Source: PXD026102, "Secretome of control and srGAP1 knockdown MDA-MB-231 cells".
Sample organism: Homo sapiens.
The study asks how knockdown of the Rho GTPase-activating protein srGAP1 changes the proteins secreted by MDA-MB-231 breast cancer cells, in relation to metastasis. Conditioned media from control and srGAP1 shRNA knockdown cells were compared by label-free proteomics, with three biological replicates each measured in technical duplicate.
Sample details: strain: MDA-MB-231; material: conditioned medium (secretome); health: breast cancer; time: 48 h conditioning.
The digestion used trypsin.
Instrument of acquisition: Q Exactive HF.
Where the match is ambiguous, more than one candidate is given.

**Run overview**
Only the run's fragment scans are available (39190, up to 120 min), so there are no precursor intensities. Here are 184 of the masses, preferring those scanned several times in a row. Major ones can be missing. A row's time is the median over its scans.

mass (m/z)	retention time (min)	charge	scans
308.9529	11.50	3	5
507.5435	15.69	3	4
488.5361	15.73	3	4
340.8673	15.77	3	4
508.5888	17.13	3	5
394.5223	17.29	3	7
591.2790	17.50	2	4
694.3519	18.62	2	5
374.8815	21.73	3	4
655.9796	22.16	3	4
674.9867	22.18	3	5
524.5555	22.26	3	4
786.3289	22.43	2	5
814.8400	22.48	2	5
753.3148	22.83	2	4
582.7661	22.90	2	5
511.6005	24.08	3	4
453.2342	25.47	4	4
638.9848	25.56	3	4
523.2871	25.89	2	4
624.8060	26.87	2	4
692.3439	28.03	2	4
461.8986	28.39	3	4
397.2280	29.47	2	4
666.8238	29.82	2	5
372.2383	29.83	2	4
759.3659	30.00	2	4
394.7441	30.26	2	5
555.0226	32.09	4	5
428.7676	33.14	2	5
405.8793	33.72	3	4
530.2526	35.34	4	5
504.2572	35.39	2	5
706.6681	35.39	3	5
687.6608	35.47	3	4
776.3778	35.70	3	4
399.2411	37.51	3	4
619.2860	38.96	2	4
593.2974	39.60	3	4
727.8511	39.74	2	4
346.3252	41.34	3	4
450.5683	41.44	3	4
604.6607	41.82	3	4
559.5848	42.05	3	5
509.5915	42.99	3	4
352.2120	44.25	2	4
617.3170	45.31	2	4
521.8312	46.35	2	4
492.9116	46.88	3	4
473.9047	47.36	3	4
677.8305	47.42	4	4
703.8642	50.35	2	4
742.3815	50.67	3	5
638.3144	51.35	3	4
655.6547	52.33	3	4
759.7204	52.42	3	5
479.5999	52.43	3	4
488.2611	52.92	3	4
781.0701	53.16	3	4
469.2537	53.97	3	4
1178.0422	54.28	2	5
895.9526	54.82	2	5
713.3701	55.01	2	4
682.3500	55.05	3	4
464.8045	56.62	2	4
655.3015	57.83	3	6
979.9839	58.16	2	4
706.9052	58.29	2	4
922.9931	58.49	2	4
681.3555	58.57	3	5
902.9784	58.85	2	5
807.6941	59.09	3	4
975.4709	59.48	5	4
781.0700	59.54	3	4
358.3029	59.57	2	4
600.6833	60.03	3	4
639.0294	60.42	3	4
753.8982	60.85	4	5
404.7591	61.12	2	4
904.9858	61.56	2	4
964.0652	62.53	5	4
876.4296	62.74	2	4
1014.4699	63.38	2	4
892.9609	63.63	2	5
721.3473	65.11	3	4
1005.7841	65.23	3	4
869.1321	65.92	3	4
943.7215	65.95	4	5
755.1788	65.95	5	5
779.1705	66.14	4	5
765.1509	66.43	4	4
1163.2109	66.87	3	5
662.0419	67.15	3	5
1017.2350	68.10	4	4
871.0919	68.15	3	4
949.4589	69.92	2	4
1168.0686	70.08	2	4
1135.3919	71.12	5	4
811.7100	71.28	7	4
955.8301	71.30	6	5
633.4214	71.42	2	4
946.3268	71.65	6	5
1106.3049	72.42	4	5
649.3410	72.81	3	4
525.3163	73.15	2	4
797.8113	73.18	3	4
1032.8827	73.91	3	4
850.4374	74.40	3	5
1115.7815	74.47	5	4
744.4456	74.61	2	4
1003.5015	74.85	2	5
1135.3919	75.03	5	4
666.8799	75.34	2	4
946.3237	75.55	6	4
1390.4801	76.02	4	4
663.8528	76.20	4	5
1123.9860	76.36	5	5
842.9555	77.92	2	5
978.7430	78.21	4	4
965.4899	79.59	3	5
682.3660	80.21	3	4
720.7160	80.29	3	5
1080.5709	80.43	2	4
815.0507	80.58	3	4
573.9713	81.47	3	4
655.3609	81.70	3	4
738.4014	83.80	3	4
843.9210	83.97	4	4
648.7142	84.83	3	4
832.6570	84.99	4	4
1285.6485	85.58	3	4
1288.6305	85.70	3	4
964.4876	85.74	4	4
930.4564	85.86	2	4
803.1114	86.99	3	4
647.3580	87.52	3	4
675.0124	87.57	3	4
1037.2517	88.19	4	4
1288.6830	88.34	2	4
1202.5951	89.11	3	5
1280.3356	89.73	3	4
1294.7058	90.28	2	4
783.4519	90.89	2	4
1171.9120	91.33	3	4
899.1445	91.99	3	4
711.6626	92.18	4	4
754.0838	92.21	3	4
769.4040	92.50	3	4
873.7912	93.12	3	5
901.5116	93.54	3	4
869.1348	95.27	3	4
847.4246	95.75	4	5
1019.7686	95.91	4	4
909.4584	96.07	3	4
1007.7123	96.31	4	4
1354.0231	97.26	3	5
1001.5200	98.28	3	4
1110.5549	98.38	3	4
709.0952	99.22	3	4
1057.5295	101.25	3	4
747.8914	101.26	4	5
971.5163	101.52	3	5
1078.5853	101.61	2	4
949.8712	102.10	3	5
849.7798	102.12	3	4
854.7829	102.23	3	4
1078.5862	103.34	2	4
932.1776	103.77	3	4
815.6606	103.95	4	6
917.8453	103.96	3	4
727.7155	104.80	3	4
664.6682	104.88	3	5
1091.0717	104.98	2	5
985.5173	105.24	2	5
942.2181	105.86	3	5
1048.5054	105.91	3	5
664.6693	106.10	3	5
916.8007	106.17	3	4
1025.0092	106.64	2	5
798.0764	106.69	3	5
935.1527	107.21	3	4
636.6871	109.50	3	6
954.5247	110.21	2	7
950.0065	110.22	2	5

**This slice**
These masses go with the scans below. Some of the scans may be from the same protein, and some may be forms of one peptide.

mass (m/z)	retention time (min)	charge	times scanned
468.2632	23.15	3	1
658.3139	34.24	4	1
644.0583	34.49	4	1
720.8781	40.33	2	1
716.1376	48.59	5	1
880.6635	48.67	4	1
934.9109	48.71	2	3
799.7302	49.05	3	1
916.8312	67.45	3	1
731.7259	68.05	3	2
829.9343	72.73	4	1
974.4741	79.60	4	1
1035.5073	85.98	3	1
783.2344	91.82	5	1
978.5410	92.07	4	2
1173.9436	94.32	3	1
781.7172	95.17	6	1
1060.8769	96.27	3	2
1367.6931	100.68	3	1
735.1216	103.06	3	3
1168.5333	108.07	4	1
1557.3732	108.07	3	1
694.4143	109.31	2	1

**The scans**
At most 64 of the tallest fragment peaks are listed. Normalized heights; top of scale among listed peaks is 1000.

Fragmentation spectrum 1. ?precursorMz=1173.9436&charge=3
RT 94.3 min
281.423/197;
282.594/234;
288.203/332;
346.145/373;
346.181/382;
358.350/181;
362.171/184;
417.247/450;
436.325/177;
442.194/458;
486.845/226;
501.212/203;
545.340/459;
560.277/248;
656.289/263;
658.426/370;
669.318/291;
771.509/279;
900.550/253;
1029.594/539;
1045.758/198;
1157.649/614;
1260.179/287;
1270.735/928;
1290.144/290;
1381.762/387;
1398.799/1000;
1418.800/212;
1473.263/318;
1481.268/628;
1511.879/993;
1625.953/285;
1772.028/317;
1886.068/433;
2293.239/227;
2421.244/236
Assignment: TLMVDPSQEVQENYNFLLQLQEELLKELR, firm
Source protein: FACT complex subunit SPT16 (SUPT16H, Q9Y5B9)
Peak identities: 288.20 y2; 346.15 int MVD; 346.18 b3; 417.25 y3; 442.19 int PSQE; 545.34 y4; 560.28 b5; 658.43 y5; 669.32 int PSQEVQ; 771.51 y6; 900.55 y7; 1029.59 y8; 1157.65 y9; 1260.18 y20^2+; 1270.74 y10; 1381.76 y11-NH3; 1398.80 y11; 1511.88 y12; 1772.03 y14; 1886.07 y15

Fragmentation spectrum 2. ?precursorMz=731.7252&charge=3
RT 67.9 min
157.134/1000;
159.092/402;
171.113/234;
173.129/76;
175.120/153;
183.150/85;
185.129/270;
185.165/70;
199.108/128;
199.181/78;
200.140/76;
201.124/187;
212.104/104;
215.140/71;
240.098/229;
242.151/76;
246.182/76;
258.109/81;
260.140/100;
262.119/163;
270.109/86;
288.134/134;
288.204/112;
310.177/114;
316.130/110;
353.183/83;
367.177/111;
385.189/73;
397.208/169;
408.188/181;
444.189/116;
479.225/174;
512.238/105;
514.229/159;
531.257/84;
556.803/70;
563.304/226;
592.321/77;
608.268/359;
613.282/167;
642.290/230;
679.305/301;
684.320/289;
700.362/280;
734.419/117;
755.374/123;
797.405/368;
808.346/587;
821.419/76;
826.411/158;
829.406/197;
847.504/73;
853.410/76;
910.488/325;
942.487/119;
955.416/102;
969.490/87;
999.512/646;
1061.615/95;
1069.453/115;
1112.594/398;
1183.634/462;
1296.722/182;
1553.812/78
Assignment: ALAPTWEQLALGLEHSETVK, firm
Source protein: Thioredoxin domain-containing protein 5 (TXNDC5, Q8NBS9)
Peak identities: 157.13 a2; 159.09 W immonium; 185.13 b2; 242.15 int ALG; 246.18 y2; 367.18 int PTW-H2O; 385.19 int PTW; 444.19 int WEQ; 514.23 int PTWE; 556.80 y10^2+; 563.30 y5; 592.32 y11^2+; 642.29 int PTWEQ; 700.36 y6; 755.37 int PTWEQL; 829.41 y7; 942.49 y8; 999.51 y9; 1112.59 y10; 1183.63 y11; 1296.72 y12; 1553.81 y14

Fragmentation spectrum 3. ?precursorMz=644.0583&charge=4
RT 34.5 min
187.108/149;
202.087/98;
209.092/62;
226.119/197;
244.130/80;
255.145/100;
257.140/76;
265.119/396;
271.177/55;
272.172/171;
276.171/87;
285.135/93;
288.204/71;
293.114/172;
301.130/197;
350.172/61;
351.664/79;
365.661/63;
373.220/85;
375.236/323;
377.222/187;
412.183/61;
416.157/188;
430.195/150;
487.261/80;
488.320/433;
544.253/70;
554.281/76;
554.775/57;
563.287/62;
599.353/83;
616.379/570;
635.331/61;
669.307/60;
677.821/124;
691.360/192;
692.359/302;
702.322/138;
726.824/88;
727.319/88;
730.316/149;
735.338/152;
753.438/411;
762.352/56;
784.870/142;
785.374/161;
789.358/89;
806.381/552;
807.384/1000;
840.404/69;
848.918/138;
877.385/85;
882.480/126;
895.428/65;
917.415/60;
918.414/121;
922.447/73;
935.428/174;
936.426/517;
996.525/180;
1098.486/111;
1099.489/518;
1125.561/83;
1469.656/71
Assignment: ADKDYHFKVDNDENEHQLSLR, firm
Source protein: Nucleophosmin (NPM1, P06748)
Peak identities: 271.18 y2-NH3; 288.20 y2; 365.66 b6^2+; 375.24 y3; 377.22 y6^2+; 412.18 b4-H2O; 416.16 int DYH; 430.20 b4; 488.32 y4; 544.25 int KDYH; 554.28 y9-H2O^2+; 554.78 y9-NH3^2+; 563.29 y9^2+; 599.35 y5-NH3; 616.38 y5; 669.31 y11-NH3^2+; 677.82 y11^2+; 702.32 a6; 726.82 y12-NH3^2+; 727.32 y12-NH3^2+ isotope; 730.32 b6; 735.34 y12^2+; 753.44 y6; 784.87 y13^2+; 785.37 y13^2+ isotope; 840.40 y14-NH3^2+; 848.92 y14^2+; 877.39 b7; 882.48 y7; 922.45 y15^2+; 996.53 y8; 1125.56 y9; 1469.66 y12

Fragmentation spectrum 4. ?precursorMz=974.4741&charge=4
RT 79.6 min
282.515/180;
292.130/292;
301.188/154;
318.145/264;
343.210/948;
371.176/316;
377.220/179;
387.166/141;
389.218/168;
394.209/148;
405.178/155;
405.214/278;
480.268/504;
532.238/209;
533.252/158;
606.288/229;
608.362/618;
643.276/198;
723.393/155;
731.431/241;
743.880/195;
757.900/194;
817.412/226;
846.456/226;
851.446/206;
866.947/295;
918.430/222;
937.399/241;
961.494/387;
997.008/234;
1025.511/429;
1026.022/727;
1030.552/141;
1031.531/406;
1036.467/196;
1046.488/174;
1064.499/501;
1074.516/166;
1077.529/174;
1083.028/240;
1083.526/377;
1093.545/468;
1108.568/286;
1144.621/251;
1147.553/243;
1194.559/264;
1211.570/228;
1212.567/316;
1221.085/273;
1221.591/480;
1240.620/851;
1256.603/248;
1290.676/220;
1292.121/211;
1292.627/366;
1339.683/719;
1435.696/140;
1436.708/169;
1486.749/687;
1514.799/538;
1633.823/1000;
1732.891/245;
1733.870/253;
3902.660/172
Assignment: AGYLSTNTQQFVAAFEDGPYVFFVFNQQDKHPAR at M+2, firm
Source protein: Plexin-B2 (PLXNB2, O15031)
Peak identities: 292.13 b3; 318.15 int GPY; 343.21 y3; 377.22 a4; 389.22 int FVAA; 394.21 int VFF; 405.21 b4; 480.27 y4; 608.36 y5; 723.39 y6; 743.88 y12^2+; 817.41 y13^2+; 851.45 y7; 866.95 y14^2+; 918.43 b9-H2O; 961.49 y8-H2O; 997.01 y16^2+; 1025.51 y17^2+; 1026.02 y17^2+ isotope; 1046.49 b10-H2O; 1064.50 b10; 1074.52 y18-NH3^2+; 1083.03 y18^2+; 1083.53 y18^2+ isotope; 1093.55 y9; 1147.55 y19^2+; 1211.57 b11; 1212.57 y20-NH3^2+; 1221.09 y20^2+; 1221.59 y20^2+ isotope; 1240.62 y10; 1256.60 y21^2+; 1292.12 y22^2+; 1292.63 b12-H2O; 1339.68 y11; 1435.70 b14-NH3; 1436.71 b14-NH3 isotope; 1486.75 y12; 1633.82 y13; 1732.89 y14

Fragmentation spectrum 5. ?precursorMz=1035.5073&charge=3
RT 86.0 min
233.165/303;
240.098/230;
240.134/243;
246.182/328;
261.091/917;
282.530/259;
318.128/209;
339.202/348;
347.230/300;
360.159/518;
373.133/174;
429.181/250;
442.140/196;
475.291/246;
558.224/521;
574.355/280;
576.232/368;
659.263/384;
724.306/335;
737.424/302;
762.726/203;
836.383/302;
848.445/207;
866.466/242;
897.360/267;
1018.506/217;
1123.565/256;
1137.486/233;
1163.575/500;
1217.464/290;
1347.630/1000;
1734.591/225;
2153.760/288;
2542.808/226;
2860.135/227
Assignment: (+42.01)-AM(+15.99)VSEFLKQAWFIENEEQEYVQTVK, firm
Source protein: Annexin A1 (ANXA1, P04083)
Peak identities: 246.18 y2; 261.09 b2; 347.23 y3; 360.16 b3; 429.18 b4-H2O; 475.29 y4; 558.22 b5-H2O; 574.36 y5; 576.23 b5; 737.42 y6; 836.38 b7; 848.45 y7-H2O; 866.47 y7; 1123.57 y9; 1163.58 b10

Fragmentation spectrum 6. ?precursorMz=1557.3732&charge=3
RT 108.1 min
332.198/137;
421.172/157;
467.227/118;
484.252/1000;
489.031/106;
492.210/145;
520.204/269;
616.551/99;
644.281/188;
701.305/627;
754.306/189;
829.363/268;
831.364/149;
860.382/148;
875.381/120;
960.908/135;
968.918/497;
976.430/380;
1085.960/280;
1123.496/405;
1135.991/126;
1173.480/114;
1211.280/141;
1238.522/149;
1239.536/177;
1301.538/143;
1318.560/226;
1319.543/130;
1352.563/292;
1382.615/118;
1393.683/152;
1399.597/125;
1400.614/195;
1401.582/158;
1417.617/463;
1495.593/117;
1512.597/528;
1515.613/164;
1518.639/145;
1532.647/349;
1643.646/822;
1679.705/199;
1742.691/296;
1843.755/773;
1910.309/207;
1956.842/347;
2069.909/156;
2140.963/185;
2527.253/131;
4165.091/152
Assignment: LMGSLDENSDQQVDFQEYAVFLALITVMC(+57.02)NDFFQGC(+57.02)PDRP, firm
Source protein: Protein S100-A2 (S100A2, P29034)
Peak identities: 332.20 int FLA; 421.17 int QEY; 467.23 y4-NH3; 484.25 y4; 492.21 int QEYA; 520.20 int DFQE; 644.28 y5; 701.31 y6; 829.36 y7; 860.38 b8; 976.43 y8; 1123.50 y9; 1173.48 b11-NH3; 1238.52 y10; 1239.54 y10 isotope; 1301.54 b12-NH3; 1318.56 b12; 1352.56 y11; 1399.60 b13-H2O; 1400.61 b13-NH3; 1417.62 b13; 1512.60 y12; 1515.61 b14-NH3; 1532.65 b14; 1643.65 y13; 1679.71 b15; 1742.69 y14; 1843.76 y15; 1956.84 y16; 2069.91 y17; 2140.96 y18

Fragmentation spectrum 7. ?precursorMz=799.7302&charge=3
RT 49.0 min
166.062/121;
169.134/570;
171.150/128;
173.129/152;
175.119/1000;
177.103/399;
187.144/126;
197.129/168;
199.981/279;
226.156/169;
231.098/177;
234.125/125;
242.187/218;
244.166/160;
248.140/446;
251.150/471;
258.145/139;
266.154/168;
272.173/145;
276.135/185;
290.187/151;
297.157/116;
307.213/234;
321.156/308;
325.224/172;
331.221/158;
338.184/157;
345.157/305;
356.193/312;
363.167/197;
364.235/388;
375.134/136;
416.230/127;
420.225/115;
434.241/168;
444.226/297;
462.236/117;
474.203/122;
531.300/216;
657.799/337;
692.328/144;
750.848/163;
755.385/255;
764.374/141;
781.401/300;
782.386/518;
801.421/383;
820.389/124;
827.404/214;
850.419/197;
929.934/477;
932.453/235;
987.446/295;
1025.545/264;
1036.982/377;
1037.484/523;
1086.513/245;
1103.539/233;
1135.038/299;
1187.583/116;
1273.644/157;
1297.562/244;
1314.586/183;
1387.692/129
Assignment: KPVVDC(+57.02)VVSVPC(+57.02)FYTDAERR, firm
Source protein: Heat shock 70 kDa protein 4 (HSPA4, P34932)
Peak identities: 175.12 y1; 226.16 b2; 266.15 y4^2+; 307.21 b3-H2O; 325.22 b3; 331.22 y2; 375.13 int VDC(+57.02); 474.20 int VVDC(+57.02); 531.30 y4; 657.80 y10^2+; 750.85 y12^2+; 929.93 y15^2+; 987.45 y16^2+; 1036.98 y17^2+; 1037.48 y17^2+ isotope; 1086.51 y18^2+; 1135.04 y19^2+; 1297.56 y10-NH3; 1314.59 y10

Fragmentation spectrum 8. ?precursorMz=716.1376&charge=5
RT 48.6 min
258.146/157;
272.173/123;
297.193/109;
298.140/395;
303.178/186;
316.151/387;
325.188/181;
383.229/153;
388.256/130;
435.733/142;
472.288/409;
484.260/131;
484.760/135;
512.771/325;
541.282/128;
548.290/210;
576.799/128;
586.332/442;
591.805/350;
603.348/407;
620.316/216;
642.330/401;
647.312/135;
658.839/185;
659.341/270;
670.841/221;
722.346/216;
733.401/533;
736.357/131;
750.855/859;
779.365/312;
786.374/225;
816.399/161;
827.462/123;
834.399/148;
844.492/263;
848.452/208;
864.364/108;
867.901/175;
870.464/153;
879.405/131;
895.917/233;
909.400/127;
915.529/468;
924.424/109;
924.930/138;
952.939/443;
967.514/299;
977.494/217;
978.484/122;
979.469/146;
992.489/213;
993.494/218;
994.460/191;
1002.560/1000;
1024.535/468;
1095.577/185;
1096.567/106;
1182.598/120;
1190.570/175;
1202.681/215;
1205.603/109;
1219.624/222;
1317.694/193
Assignment: (+57.02)-GLTEGLHGFHVHEFGDNTAGC(+57.02)TSAGPHFNPLSR, speculative / GLTEGLHGFH(+57.02)VHEFGDNTAGC(+57.02)TSAGPHFNPLSR, speculative / GLTEGLH(+57.02)GFHVHEFGDNTAGC(+57.02)TSAGPHFNPLSR, speculative
The fragments leave the site open.
Source protein: Superoxide dismutase [Cu-Zn] (SOD1, P00441), if the peptide is right
Peak identities (top candidate): 325.19 int NPL; 435.73 y7^2+; 472.29 y4; 484.26 y8^2+; 484.76 y8^2+ isotope; 512.77 y9^2+; 548.29 y10^2+; 586.33 y5; 591.81 y11^2+; 642.33 y12^2+; 722.35 y13^2+; 733.40 y6; 736.36 b13^2+; 750.86 y14^2+; 786.37 y15^2+; 870.46 y7; 895.92 b16^2+; 952.94 b17^2+; 967.51 y8; 994.46 b18-H2O^2+; 1024.54 y9; 1095.58 y10; 1182.60 y11; 1205.60 b11

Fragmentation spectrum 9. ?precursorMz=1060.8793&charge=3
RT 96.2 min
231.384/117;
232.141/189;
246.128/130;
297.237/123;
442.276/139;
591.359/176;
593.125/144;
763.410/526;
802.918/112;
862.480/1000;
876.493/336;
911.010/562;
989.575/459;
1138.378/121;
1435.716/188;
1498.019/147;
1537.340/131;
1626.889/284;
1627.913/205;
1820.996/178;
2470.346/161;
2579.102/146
Assignment: unidentified

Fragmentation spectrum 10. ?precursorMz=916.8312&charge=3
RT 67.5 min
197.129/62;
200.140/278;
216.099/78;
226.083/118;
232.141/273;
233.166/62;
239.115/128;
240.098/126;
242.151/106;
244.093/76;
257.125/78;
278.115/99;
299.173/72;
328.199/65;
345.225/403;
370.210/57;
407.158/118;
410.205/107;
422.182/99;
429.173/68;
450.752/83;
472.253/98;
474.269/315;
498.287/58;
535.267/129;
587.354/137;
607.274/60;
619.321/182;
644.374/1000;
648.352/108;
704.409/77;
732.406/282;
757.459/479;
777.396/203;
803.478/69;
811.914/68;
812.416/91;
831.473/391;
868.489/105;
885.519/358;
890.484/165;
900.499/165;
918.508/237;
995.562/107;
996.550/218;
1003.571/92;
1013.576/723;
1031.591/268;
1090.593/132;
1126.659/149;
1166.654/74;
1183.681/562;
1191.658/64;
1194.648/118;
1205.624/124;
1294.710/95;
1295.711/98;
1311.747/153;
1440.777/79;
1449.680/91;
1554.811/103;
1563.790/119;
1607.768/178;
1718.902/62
Assignment: KGSQAFLVSIYNEQGIQQIGLELGR, firm
Source protein: Collagen alpha-1(V) chain (COL5A1, P20908)
Peak identities: 216.10 int SQ; 226.08 int NE-H2O; 232.14 y2; 242.15 int IQ; 244.09 int NE; 257.13 int QQ; 278.12 int YN; 299.17 int QGI; 328.20 y3-NH3; 345.23 y3; 370.21 int IQQ; 407.16 int YNE; 429.17 int NEQG; 450.75 b9-H2O^2+; 472.25 b5; 474.27 y4; 498.29 y9-H2O^2+; 587.35 y5; 619.32 b6; 644.37 y6; 704.41 a7; 732.41 b7; 757.46 y7; 803.48 a8; 811.91 b15^2+; 812.42 b15^2+ isotope; 831.47 b8; 868.49 y8-NH3; 885.52 y8; 900.50 b9-H2O; 918.51 b9; 995.56 y9-H2O; 996.55 y9-NH3; 1013.58 y9; 1031.59 b10; 1126.66 y10; 1166.65 y11-NH3; 1183.68 y11; 1194.65 b11; 1294.71 y12-NH3; 1295.71 y12-NH3 isotope; 1311.75 y12; 1440.78 y13

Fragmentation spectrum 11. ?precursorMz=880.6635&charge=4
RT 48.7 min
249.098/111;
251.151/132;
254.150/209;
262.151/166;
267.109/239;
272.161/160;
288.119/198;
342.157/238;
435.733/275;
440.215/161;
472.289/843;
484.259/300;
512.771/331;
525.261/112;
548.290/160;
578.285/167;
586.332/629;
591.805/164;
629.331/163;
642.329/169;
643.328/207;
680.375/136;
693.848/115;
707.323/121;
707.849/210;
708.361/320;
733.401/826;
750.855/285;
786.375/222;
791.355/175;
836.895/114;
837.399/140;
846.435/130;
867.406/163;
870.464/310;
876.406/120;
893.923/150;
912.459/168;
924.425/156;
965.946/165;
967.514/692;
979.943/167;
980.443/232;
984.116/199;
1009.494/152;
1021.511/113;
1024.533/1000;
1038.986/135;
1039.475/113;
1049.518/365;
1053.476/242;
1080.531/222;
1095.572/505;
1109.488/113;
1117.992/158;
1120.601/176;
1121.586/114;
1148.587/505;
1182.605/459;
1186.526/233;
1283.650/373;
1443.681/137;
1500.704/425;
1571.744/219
Assignment: GLTEGLHGFHVHEFGDNTAGC(+57.02)TSAGPHFNPLSR, firm
Source protein: Superoxide dismutase [Cu-Zn] (SOD1, P00441)
Peak identities: 249.10 int HE-H2O; 251.15 int LH; 254.15 b3-H2O; 262.15 y2; 267.11 int HE; 272.16 b3; 288.12 int TEG; 342.16 int HGF; 435.73 y7^2+; 440.22 b5-H2O; 472.29 y4; 484.26 y8^2+; 512.77 y9^2+; 525.26 b10^2+; 548.29 y10^2+; 586.33 y5; 591.81 y11^2+; 642.33 y12^2+; 643.33 b12^2+; 707.85 b13^2+; 733.40 y6; 750.86 y14^2+; 786.38 y15^2+; 791.36 y22^3+; 836.90 y16^2+; 837.40 y16^2+ isotope; 867.41 b16^2+; 870.46 y7; 876.41 precursor-NH3^4+; 893.92 y17^2+; 912.46 b9; 924.43 b17^2+; 965.95 b18-H2O^2+; 967.51 y8; 979.94 y19^2+; 980.44 y19^2+ isotope; 1024.53 y9; 1038.99 b20^2+; 1049.52 b10; 1053.48 y20^2+; 1095.57 y10; 1109.49 y21-NH3^2+; 1117.99 y21^2+; 1148.59 b11; 1182.61 y11; 1186.53 y22^2+; 1283.65 y12; 1443.68 y13; 1500.70 y14; 1571.74 y15

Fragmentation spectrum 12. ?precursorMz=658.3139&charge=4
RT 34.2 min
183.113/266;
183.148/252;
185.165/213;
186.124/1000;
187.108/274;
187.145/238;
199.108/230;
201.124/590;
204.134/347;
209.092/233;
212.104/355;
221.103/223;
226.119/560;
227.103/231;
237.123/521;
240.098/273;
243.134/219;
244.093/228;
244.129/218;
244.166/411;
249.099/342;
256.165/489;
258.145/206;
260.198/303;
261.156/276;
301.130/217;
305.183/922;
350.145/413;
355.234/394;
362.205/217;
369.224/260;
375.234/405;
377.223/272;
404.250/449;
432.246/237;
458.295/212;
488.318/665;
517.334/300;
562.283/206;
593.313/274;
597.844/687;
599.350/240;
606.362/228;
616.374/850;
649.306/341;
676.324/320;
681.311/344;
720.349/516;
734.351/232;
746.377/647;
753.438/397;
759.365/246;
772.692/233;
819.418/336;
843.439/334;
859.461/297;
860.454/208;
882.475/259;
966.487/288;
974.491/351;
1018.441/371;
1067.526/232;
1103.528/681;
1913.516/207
Assignment: (+57.02)-ADKDYHFKVDNDENEHQLSLR, speculative / ADKDYHFKVDNDE(+57.02)NEHQLSLR, speculative / ADKDYHFKVDND(+57.02)ENEHQLSLR, speculative
The fragments leave the site open.
Source protein: Nucleophosmin (NPM1, P06748), if the peptide is right
Peak identities (top candidate): 244.09 b2; 375.23 y3; 377.22 y6^2+; 488.32 y4; 599.35 y5-NH3; 616.37 y5; 753.44 y6; 882.48 y7

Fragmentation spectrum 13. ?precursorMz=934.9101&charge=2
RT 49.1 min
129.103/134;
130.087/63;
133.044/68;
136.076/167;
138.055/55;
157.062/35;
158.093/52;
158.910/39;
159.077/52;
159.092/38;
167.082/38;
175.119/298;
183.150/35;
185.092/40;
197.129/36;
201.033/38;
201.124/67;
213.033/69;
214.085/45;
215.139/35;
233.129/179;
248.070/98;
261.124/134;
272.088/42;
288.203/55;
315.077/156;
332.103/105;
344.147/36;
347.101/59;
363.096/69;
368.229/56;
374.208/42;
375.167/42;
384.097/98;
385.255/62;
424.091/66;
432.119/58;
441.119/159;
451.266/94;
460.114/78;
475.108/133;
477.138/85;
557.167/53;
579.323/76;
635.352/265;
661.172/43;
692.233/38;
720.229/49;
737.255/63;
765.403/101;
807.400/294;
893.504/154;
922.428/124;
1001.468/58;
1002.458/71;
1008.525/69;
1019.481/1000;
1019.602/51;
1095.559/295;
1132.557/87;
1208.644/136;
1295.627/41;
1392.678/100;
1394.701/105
Assignment: C(+39.99)GNC(+57.02)GEISDKWQYIR, fair
Source protein: CXXC motif containing zinc binding protein (CZIB, Q9NWV4), if the peptide is right
Peak identities: 133.04 C(cam) immonium; 136.08 Y immonium; 158.09 y1-NH3; 159.09 W immonium; 175.12 y1; 201.03 b2; 288.20 y2; 315.08 b3; 332.10 int GNC(+57.02); 347.10 int C(+57.02)GE; 451.27 y3; 475.11 b4; 579.32 y4; 661.17 b6; 765.40 y5; 893.50 y6; 1008.53 y7; 1095.56 y8; 1208.64 y9; 1394.70 y11

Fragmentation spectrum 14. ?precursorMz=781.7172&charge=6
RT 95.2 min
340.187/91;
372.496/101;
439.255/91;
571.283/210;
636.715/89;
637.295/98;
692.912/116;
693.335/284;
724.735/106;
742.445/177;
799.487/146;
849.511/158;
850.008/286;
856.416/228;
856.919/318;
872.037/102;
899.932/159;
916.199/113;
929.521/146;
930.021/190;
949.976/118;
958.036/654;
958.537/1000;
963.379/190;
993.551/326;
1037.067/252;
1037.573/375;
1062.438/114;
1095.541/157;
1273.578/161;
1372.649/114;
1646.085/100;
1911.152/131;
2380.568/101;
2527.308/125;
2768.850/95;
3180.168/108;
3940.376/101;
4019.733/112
Assignment: none found

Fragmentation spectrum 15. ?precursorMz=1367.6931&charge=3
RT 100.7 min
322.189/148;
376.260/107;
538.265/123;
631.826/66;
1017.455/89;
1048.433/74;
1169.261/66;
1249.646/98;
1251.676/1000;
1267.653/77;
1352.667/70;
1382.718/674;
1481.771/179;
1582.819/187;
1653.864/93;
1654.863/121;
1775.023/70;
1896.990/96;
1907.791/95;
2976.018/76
Assignment: IFGAVEEDSSLGFPVGGPGTSLSLEATVMPYLQVLSEFR at M+1, tentative
Source protein: Cysteine--tRNA ligase, cytoplasmic (CARS1, P49589), if the peptide is right
Peak identities: 322.19 y2; 538.27 y4; 1017.46 b10-H2O; 1251.68 y10; 1267.65 y24-H2O^2+; 1382.72 y11; 1481.77 y12; 1582.82 y13; 1653.86 y14; 1654.86 y14 isotope

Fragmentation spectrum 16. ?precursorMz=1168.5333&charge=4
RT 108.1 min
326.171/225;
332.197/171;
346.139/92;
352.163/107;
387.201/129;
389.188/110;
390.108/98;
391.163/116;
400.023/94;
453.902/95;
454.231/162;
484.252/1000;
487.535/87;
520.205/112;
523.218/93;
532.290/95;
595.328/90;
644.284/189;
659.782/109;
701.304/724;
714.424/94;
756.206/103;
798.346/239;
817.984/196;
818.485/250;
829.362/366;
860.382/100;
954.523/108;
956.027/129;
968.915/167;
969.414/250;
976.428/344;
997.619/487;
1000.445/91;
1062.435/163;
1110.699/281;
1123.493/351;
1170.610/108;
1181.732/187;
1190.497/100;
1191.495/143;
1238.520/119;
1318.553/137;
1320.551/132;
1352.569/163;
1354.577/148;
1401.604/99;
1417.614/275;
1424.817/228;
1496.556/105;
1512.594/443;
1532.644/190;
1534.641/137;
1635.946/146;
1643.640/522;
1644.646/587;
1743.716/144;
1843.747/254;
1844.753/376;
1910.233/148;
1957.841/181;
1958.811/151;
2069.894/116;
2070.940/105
Assignment: LMGSLDENSDQQVDFQEYAVFLALITVMC(+57.02)NDFFQGC(+57.02)PDRP at M+1, good
Source protein: Protein S100-A2 (S100A2, P29034)
Peak identities: 332.20 int FLA; 387.20 y3; 389.19 b4; 390.11 int C(+57.02)ND; 391.16 int DFQ; 484.25 y4; 520.21 int DFQE; 644.28 y5; 701.30 y6; 829.36 y7; 860.38 b8; 976.43 y8; 1062.44 b10; 1123.49 y9; 1190.50 b11; 1191.50 b11 isotope; 1238.52 y10; 1318.55 b12; 1352.57 y11; 1417.61 b13; 1512.59 y12; 1532.64 b14; 1643.64 y13; 1644.65 y13 isotope; 1843.75 y15; 1844.75 y15 isotope; 2069.89 y17

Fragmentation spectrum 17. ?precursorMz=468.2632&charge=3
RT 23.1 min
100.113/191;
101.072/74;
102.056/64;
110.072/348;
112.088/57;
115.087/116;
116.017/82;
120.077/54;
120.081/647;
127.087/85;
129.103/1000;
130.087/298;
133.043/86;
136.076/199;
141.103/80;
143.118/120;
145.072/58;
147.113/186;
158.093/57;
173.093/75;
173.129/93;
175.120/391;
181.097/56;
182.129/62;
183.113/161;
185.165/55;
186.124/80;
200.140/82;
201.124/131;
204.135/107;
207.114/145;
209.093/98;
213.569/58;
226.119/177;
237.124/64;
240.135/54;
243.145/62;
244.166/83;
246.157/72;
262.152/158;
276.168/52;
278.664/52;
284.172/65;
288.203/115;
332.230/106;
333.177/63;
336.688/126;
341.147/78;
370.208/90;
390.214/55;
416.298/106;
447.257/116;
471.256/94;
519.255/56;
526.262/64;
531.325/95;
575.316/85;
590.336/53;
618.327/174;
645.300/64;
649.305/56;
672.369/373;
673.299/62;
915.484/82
Assignment: NKEVFIPQDGKK, firm
Source protein: Cysteine--tRNA ligase, cytoplasmic (CARS1, P49589)
Peak identities: 101.07 Q immonium; 102.06 E immonium; 120.08 F immonium; 129.10 y1-H2O; 130.09 y1-NH3; 147.11 y1; 226.12 b2-NH3; 243.15 b2; 332.23 y3; 336.69 y6^2+; 341.15 int PQD; 447.26 y4; 471.26 b4; 526.26 int PQDGK; 575.32 y5; 618.33 b5; 672.37 y6

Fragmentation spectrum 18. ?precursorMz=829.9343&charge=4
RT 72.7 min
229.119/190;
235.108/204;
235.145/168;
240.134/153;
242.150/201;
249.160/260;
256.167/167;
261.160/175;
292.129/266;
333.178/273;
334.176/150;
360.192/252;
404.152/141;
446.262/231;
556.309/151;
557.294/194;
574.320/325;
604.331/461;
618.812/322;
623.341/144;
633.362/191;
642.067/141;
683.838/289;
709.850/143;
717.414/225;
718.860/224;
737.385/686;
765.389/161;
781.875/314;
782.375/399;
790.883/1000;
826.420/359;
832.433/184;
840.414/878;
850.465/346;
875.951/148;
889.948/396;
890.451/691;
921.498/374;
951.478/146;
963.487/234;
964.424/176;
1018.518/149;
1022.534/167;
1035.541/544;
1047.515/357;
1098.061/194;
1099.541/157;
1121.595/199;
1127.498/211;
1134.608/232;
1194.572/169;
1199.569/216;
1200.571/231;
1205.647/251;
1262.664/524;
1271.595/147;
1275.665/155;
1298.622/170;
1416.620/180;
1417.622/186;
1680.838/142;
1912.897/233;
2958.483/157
Assignment: SEKELNHLAVDEASGVVYLGAVNALYQLDAK, firm
Source protein: Plexin-B2 (PLXNB2, O15031)
Peak identities: 229.12 int LD; 242.15 int QL; 256.17 int GVV; 292.13 int YQ; 333.18 y3; 334.18 int YLG; 360.19 y6-H2O^2+; 446.26 y4; 556.31 y5-H2O; 557.29 y5-NH3; 574.32 y5; 618.81 b11^2+; 709.85 b13-H2O^2+; 718.86 b13^2+; 737.39 y6; 781.88 b15-H2O^2+; 782.38 b15-NH3^2+; 790.88 b15^2+; 840.41 b16^2+; 850.47 y7; 889.95 b17^2+; 890.45 b17^2+ isotope; 921.50 y8; 951.48 b8; 1018.52 y9-NH3; 1022.53 b9; 1035.54 y9; 1047.52 b20-H2O^2+; 1121.60 b10; 1134.61 y10; 1205.65 y11; 1262.66 y12

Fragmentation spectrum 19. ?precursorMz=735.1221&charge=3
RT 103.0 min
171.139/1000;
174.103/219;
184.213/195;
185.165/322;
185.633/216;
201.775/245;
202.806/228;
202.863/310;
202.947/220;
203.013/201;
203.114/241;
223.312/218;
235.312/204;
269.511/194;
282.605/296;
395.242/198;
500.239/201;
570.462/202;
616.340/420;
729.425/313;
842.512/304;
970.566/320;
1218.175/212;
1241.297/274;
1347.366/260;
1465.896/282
Assignment: IVLSLDVPIGLLQILLEQAR, tentative
Source protein: Urocortin-2 (UCN2, Q96RP3), if the peptide is right
Peak identities: 185.17 a2; 616.34 y5; 729.43 y6; 842.51 y7; 970.57 y8

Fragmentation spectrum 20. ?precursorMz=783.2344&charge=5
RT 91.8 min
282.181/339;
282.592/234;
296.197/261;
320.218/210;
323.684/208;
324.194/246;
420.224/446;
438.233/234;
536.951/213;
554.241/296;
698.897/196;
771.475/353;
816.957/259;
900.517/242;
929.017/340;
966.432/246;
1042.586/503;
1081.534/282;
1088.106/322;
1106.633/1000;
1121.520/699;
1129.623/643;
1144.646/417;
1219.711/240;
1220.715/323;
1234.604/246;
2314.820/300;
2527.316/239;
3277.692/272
Assignment: LSVVAAPPVGSIGEC(+57.02)SVISTIQLADQVLPHLLEVDRK at M+1, tentative
Source protein: NHL repeat-containing protein 3 (NHLRC3, Q5JS37), if the peptide is right
Peak identities: 282.18 b3-H2O; 323.68 y5^2+; 438.23 int PPVGS; 816.96 y14^2+; 929.02 y16-NH3^2+; 1088.11 y19^2+; 1106.63 y9; 1144.65 y20^2+; 1219.71 y10; 1220.72 y10 isotope

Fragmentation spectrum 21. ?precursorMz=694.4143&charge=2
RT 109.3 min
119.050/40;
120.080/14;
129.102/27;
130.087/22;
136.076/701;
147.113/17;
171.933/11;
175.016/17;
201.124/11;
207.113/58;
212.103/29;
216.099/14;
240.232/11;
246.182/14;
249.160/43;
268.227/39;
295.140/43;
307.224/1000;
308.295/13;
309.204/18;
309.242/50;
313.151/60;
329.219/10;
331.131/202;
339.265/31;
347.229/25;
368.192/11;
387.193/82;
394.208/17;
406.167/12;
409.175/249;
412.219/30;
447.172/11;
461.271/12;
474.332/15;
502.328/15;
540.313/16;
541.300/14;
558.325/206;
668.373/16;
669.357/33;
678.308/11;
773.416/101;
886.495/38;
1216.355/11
Assignment: IQTTVTELQKVK, fair / QSPLATRRAFLK, speculative
The fragments do not clearly separate these candidates.
Source protein: Early endosome antigen 1 (EEA1, Q15075), if the peptide is right
Peak identities (top candidate): 129.10 y1-H2O; 130.09 y1-NH3; 147.11 y1; 246.18 y2; 502.33 y4; 773.42 b7; 886.50 b8

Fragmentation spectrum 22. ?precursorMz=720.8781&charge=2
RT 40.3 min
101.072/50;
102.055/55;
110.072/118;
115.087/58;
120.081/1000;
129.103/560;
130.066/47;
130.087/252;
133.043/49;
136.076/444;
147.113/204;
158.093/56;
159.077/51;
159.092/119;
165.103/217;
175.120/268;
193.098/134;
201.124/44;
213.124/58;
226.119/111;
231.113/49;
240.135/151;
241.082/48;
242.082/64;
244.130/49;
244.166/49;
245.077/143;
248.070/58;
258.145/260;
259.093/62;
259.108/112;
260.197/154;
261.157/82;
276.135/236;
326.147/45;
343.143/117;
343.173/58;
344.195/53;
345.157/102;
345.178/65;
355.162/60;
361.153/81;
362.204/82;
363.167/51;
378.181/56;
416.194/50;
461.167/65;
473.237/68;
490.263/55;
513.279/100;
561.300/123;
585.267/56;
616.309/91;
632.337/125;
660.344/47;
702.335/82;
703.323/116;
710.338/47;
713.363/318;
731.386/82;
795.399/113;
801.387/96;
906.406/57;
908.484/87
Assignment: FQSAVLYAAQQSK, firm
Source protein: Beta-mannosidase (MANBA, O00462)
Peak identities: 101.07 Q immonium; 120.08 F immonium; 129.10 y1-H2O; 130.09 y1-NH3; 136.08 Y immonium; 147.11 y1; 159.08 int SA; 240.14 int SAV-H2O; 258.15 int SAV; 259.11 b2-NH3; 276.14 b2; 344.20 y3-H2O; 345.16 b3-H2O; 345.18 y3-NH3; 362.20 y3; 363.17 b3; 416.19 b4-H2O; 473.24 y4-NH3; 490.26 y4; 561.30 y5; 632.34 y6; 795.40 y7; 908.48 y8

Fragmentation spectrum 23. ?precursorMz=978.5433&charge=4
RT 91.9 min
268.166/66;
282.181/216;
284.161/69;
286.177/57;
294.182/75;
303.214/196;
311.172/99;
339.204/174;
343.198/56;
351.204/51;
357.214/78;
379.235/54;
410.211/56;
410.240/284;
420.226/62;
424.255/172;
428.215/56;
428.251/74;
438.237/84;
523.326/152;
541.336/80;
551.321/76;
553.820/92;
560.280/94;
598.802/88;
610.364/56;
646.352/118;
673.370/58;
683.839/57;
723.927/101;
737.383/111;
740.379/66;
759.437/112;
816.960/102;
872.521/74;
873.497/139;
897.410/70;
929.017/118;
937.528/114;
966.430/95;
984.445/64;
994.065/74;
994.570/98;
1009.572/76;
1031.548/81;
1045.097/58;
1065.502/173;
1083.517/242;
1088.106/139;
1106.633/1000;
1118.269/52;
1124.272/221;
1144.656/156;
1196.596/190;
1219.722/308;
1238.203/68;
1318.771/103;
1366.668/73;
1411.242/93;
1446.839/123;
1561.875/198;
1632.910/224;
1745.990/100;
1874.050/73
Assignment: LSVVAAPPVGSIGEC(+57.02)SVISTIQLADQVLPHLLEVDRK, good
Source protein: NHL repeat-containing protein 3 (NHLRC3, Q5JS37)
Peak identities: 268.17 int SVV-H2O; 282.18 b3-H2O; 286.18 int SVV; 294.18 int PPV; 303.21 y2; 339.20 int VAAP; 343.20 int TIQ; 351.20 int PPVG; 357.21 int SVVA; 428.22 int QLAD; 428.25 y7-NH3^2+; 438.24 int PPVGS; 523.33 b6-H2O; 541.34 b6; 551.32 int PPVGSI; 553.82 y9^2+; 610.36 y10^2+; 646.35 y5; 723.93 y12^2+; 759.44 y6; 816.96 y14^2+; 872.52 y7; 873.50 y15^2+; 929.02 y16-NH3^2+; 937.53 y16^2+; 994.07 y17^2+; 994.57 y17^2+ isotope; 1009.57 y8; 1088.11 y19^2+; 1106.63 y9; 1124.27 y31^3+; 1144.66 y20^2+; 1219.72 y10; 1318.77 y11; 1446.84 y12; 1561.88 y13; 1632.91 y14; 1745.99 y15; 1874.05 y16

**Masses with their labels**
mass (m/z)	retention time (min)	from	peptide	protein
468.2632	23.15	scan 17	NKEVFIPQDGKK	CARS1
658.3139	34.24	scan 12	(+57.02)-ADKDYHFKVDNDENEHQLSLR (only a guess)	NPM1, if the peptide is right
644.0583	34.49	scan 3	ADKDYHFKVDNDENEHQLSLR	NPM1
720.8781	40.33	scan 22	FQSAVLYAAQQSK	MANBA
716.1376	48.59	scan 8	(+57.02)-GLTEGLHGFHVHEFGDNTAGC(+57.02)TSAGPHFNPLSR (only a guess)	SOD1, if the peptide is right
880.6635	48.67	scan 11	GLTEGLHGFHVHEFGDNTAGC(+57.02)TSAGPHFNPLSR	SOD1
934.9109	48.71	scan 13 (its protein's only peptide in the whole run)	C(+39.99)GNC(+57.02)GEISDKWQYIR (uncertain)	CZIB, if the peptide is right (rests on one peptide)
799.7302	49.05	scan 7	KPVVDC(+57.02)VVSVPC(+57.02)FYTDAERR	HSPA4
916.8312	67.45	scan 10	KGSQAFLVSIYNEQGIQQIGLELGR	COL5A1
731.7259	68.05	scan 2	ALAPTWEQLALGLEHSETVK	TXNDC5
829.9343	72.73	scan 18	SEKELNHLAVDEASGVVYLGAVNALYQLDAK	PLXNB2
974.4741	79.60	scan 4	AGYLSTNTQQFVAAFEDGPYVFFVFNQQDKHPAR at M+2	PLXNB2
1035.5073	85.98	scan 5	(+42.01)-AM(+15.99)VSEFLKQAWFIENEEQEYVQTVK	ANXA1
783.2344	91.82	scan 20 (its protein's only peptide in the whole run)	LSVVAAPPVGSIGEC(+57.02)SVISTIQLADQVLPHLLEVDRK at M+1 (uncertain)	NHLRC3, if the peptide is right (rests on one peptide)
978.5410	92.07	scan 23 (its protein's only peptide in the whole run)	LSVVAAPPVGSIGEC(+57.02)SVISTIQLADQVLPHLLEVDRK	NHLRC3 (rests on one peptide)
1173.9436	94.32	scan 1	TLMVDPSQEVQENYNFLLQLQEELLKELR	SUPT16H
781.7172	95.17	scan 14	unknown	-
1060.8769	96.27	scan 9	unknown	-
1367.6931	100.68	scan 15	IFGAVEEDSSLGFPVGGPGTSLSLEATVMPYLQVLSEFR at M+1 (uncertain)	CARS1, if the peptide is right
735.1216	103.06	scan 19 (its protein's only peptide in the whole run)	IVLSLDVPIGLLQILLEQAR (uncertain)	UCN2, if the peptide is right (rests on one peptide)
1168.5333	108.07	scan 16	LMGSLDENSDQQVDFQEYAVFLALITVMC(+57.02)NDFFQGC(+57.02)PDRP at M+1	S100A2
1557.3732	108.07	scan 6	LMGSLDENSDQQVDFQEYAVFLALITVMC(+57.02)NDFFQGC(+57.02)PDRP	S100A2
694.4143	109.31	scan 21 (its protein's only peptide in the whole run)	IQTTVTELQKVK (uncertain)	EEA1, if the peptide is right (rests on one peptide)

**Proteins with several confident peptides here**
- Scans 4 and 18: 2 peptides of Plexin-B2 (PLXNB2, O15031). These scans cover residues 30-60 and 208-241 of its 1838 residues.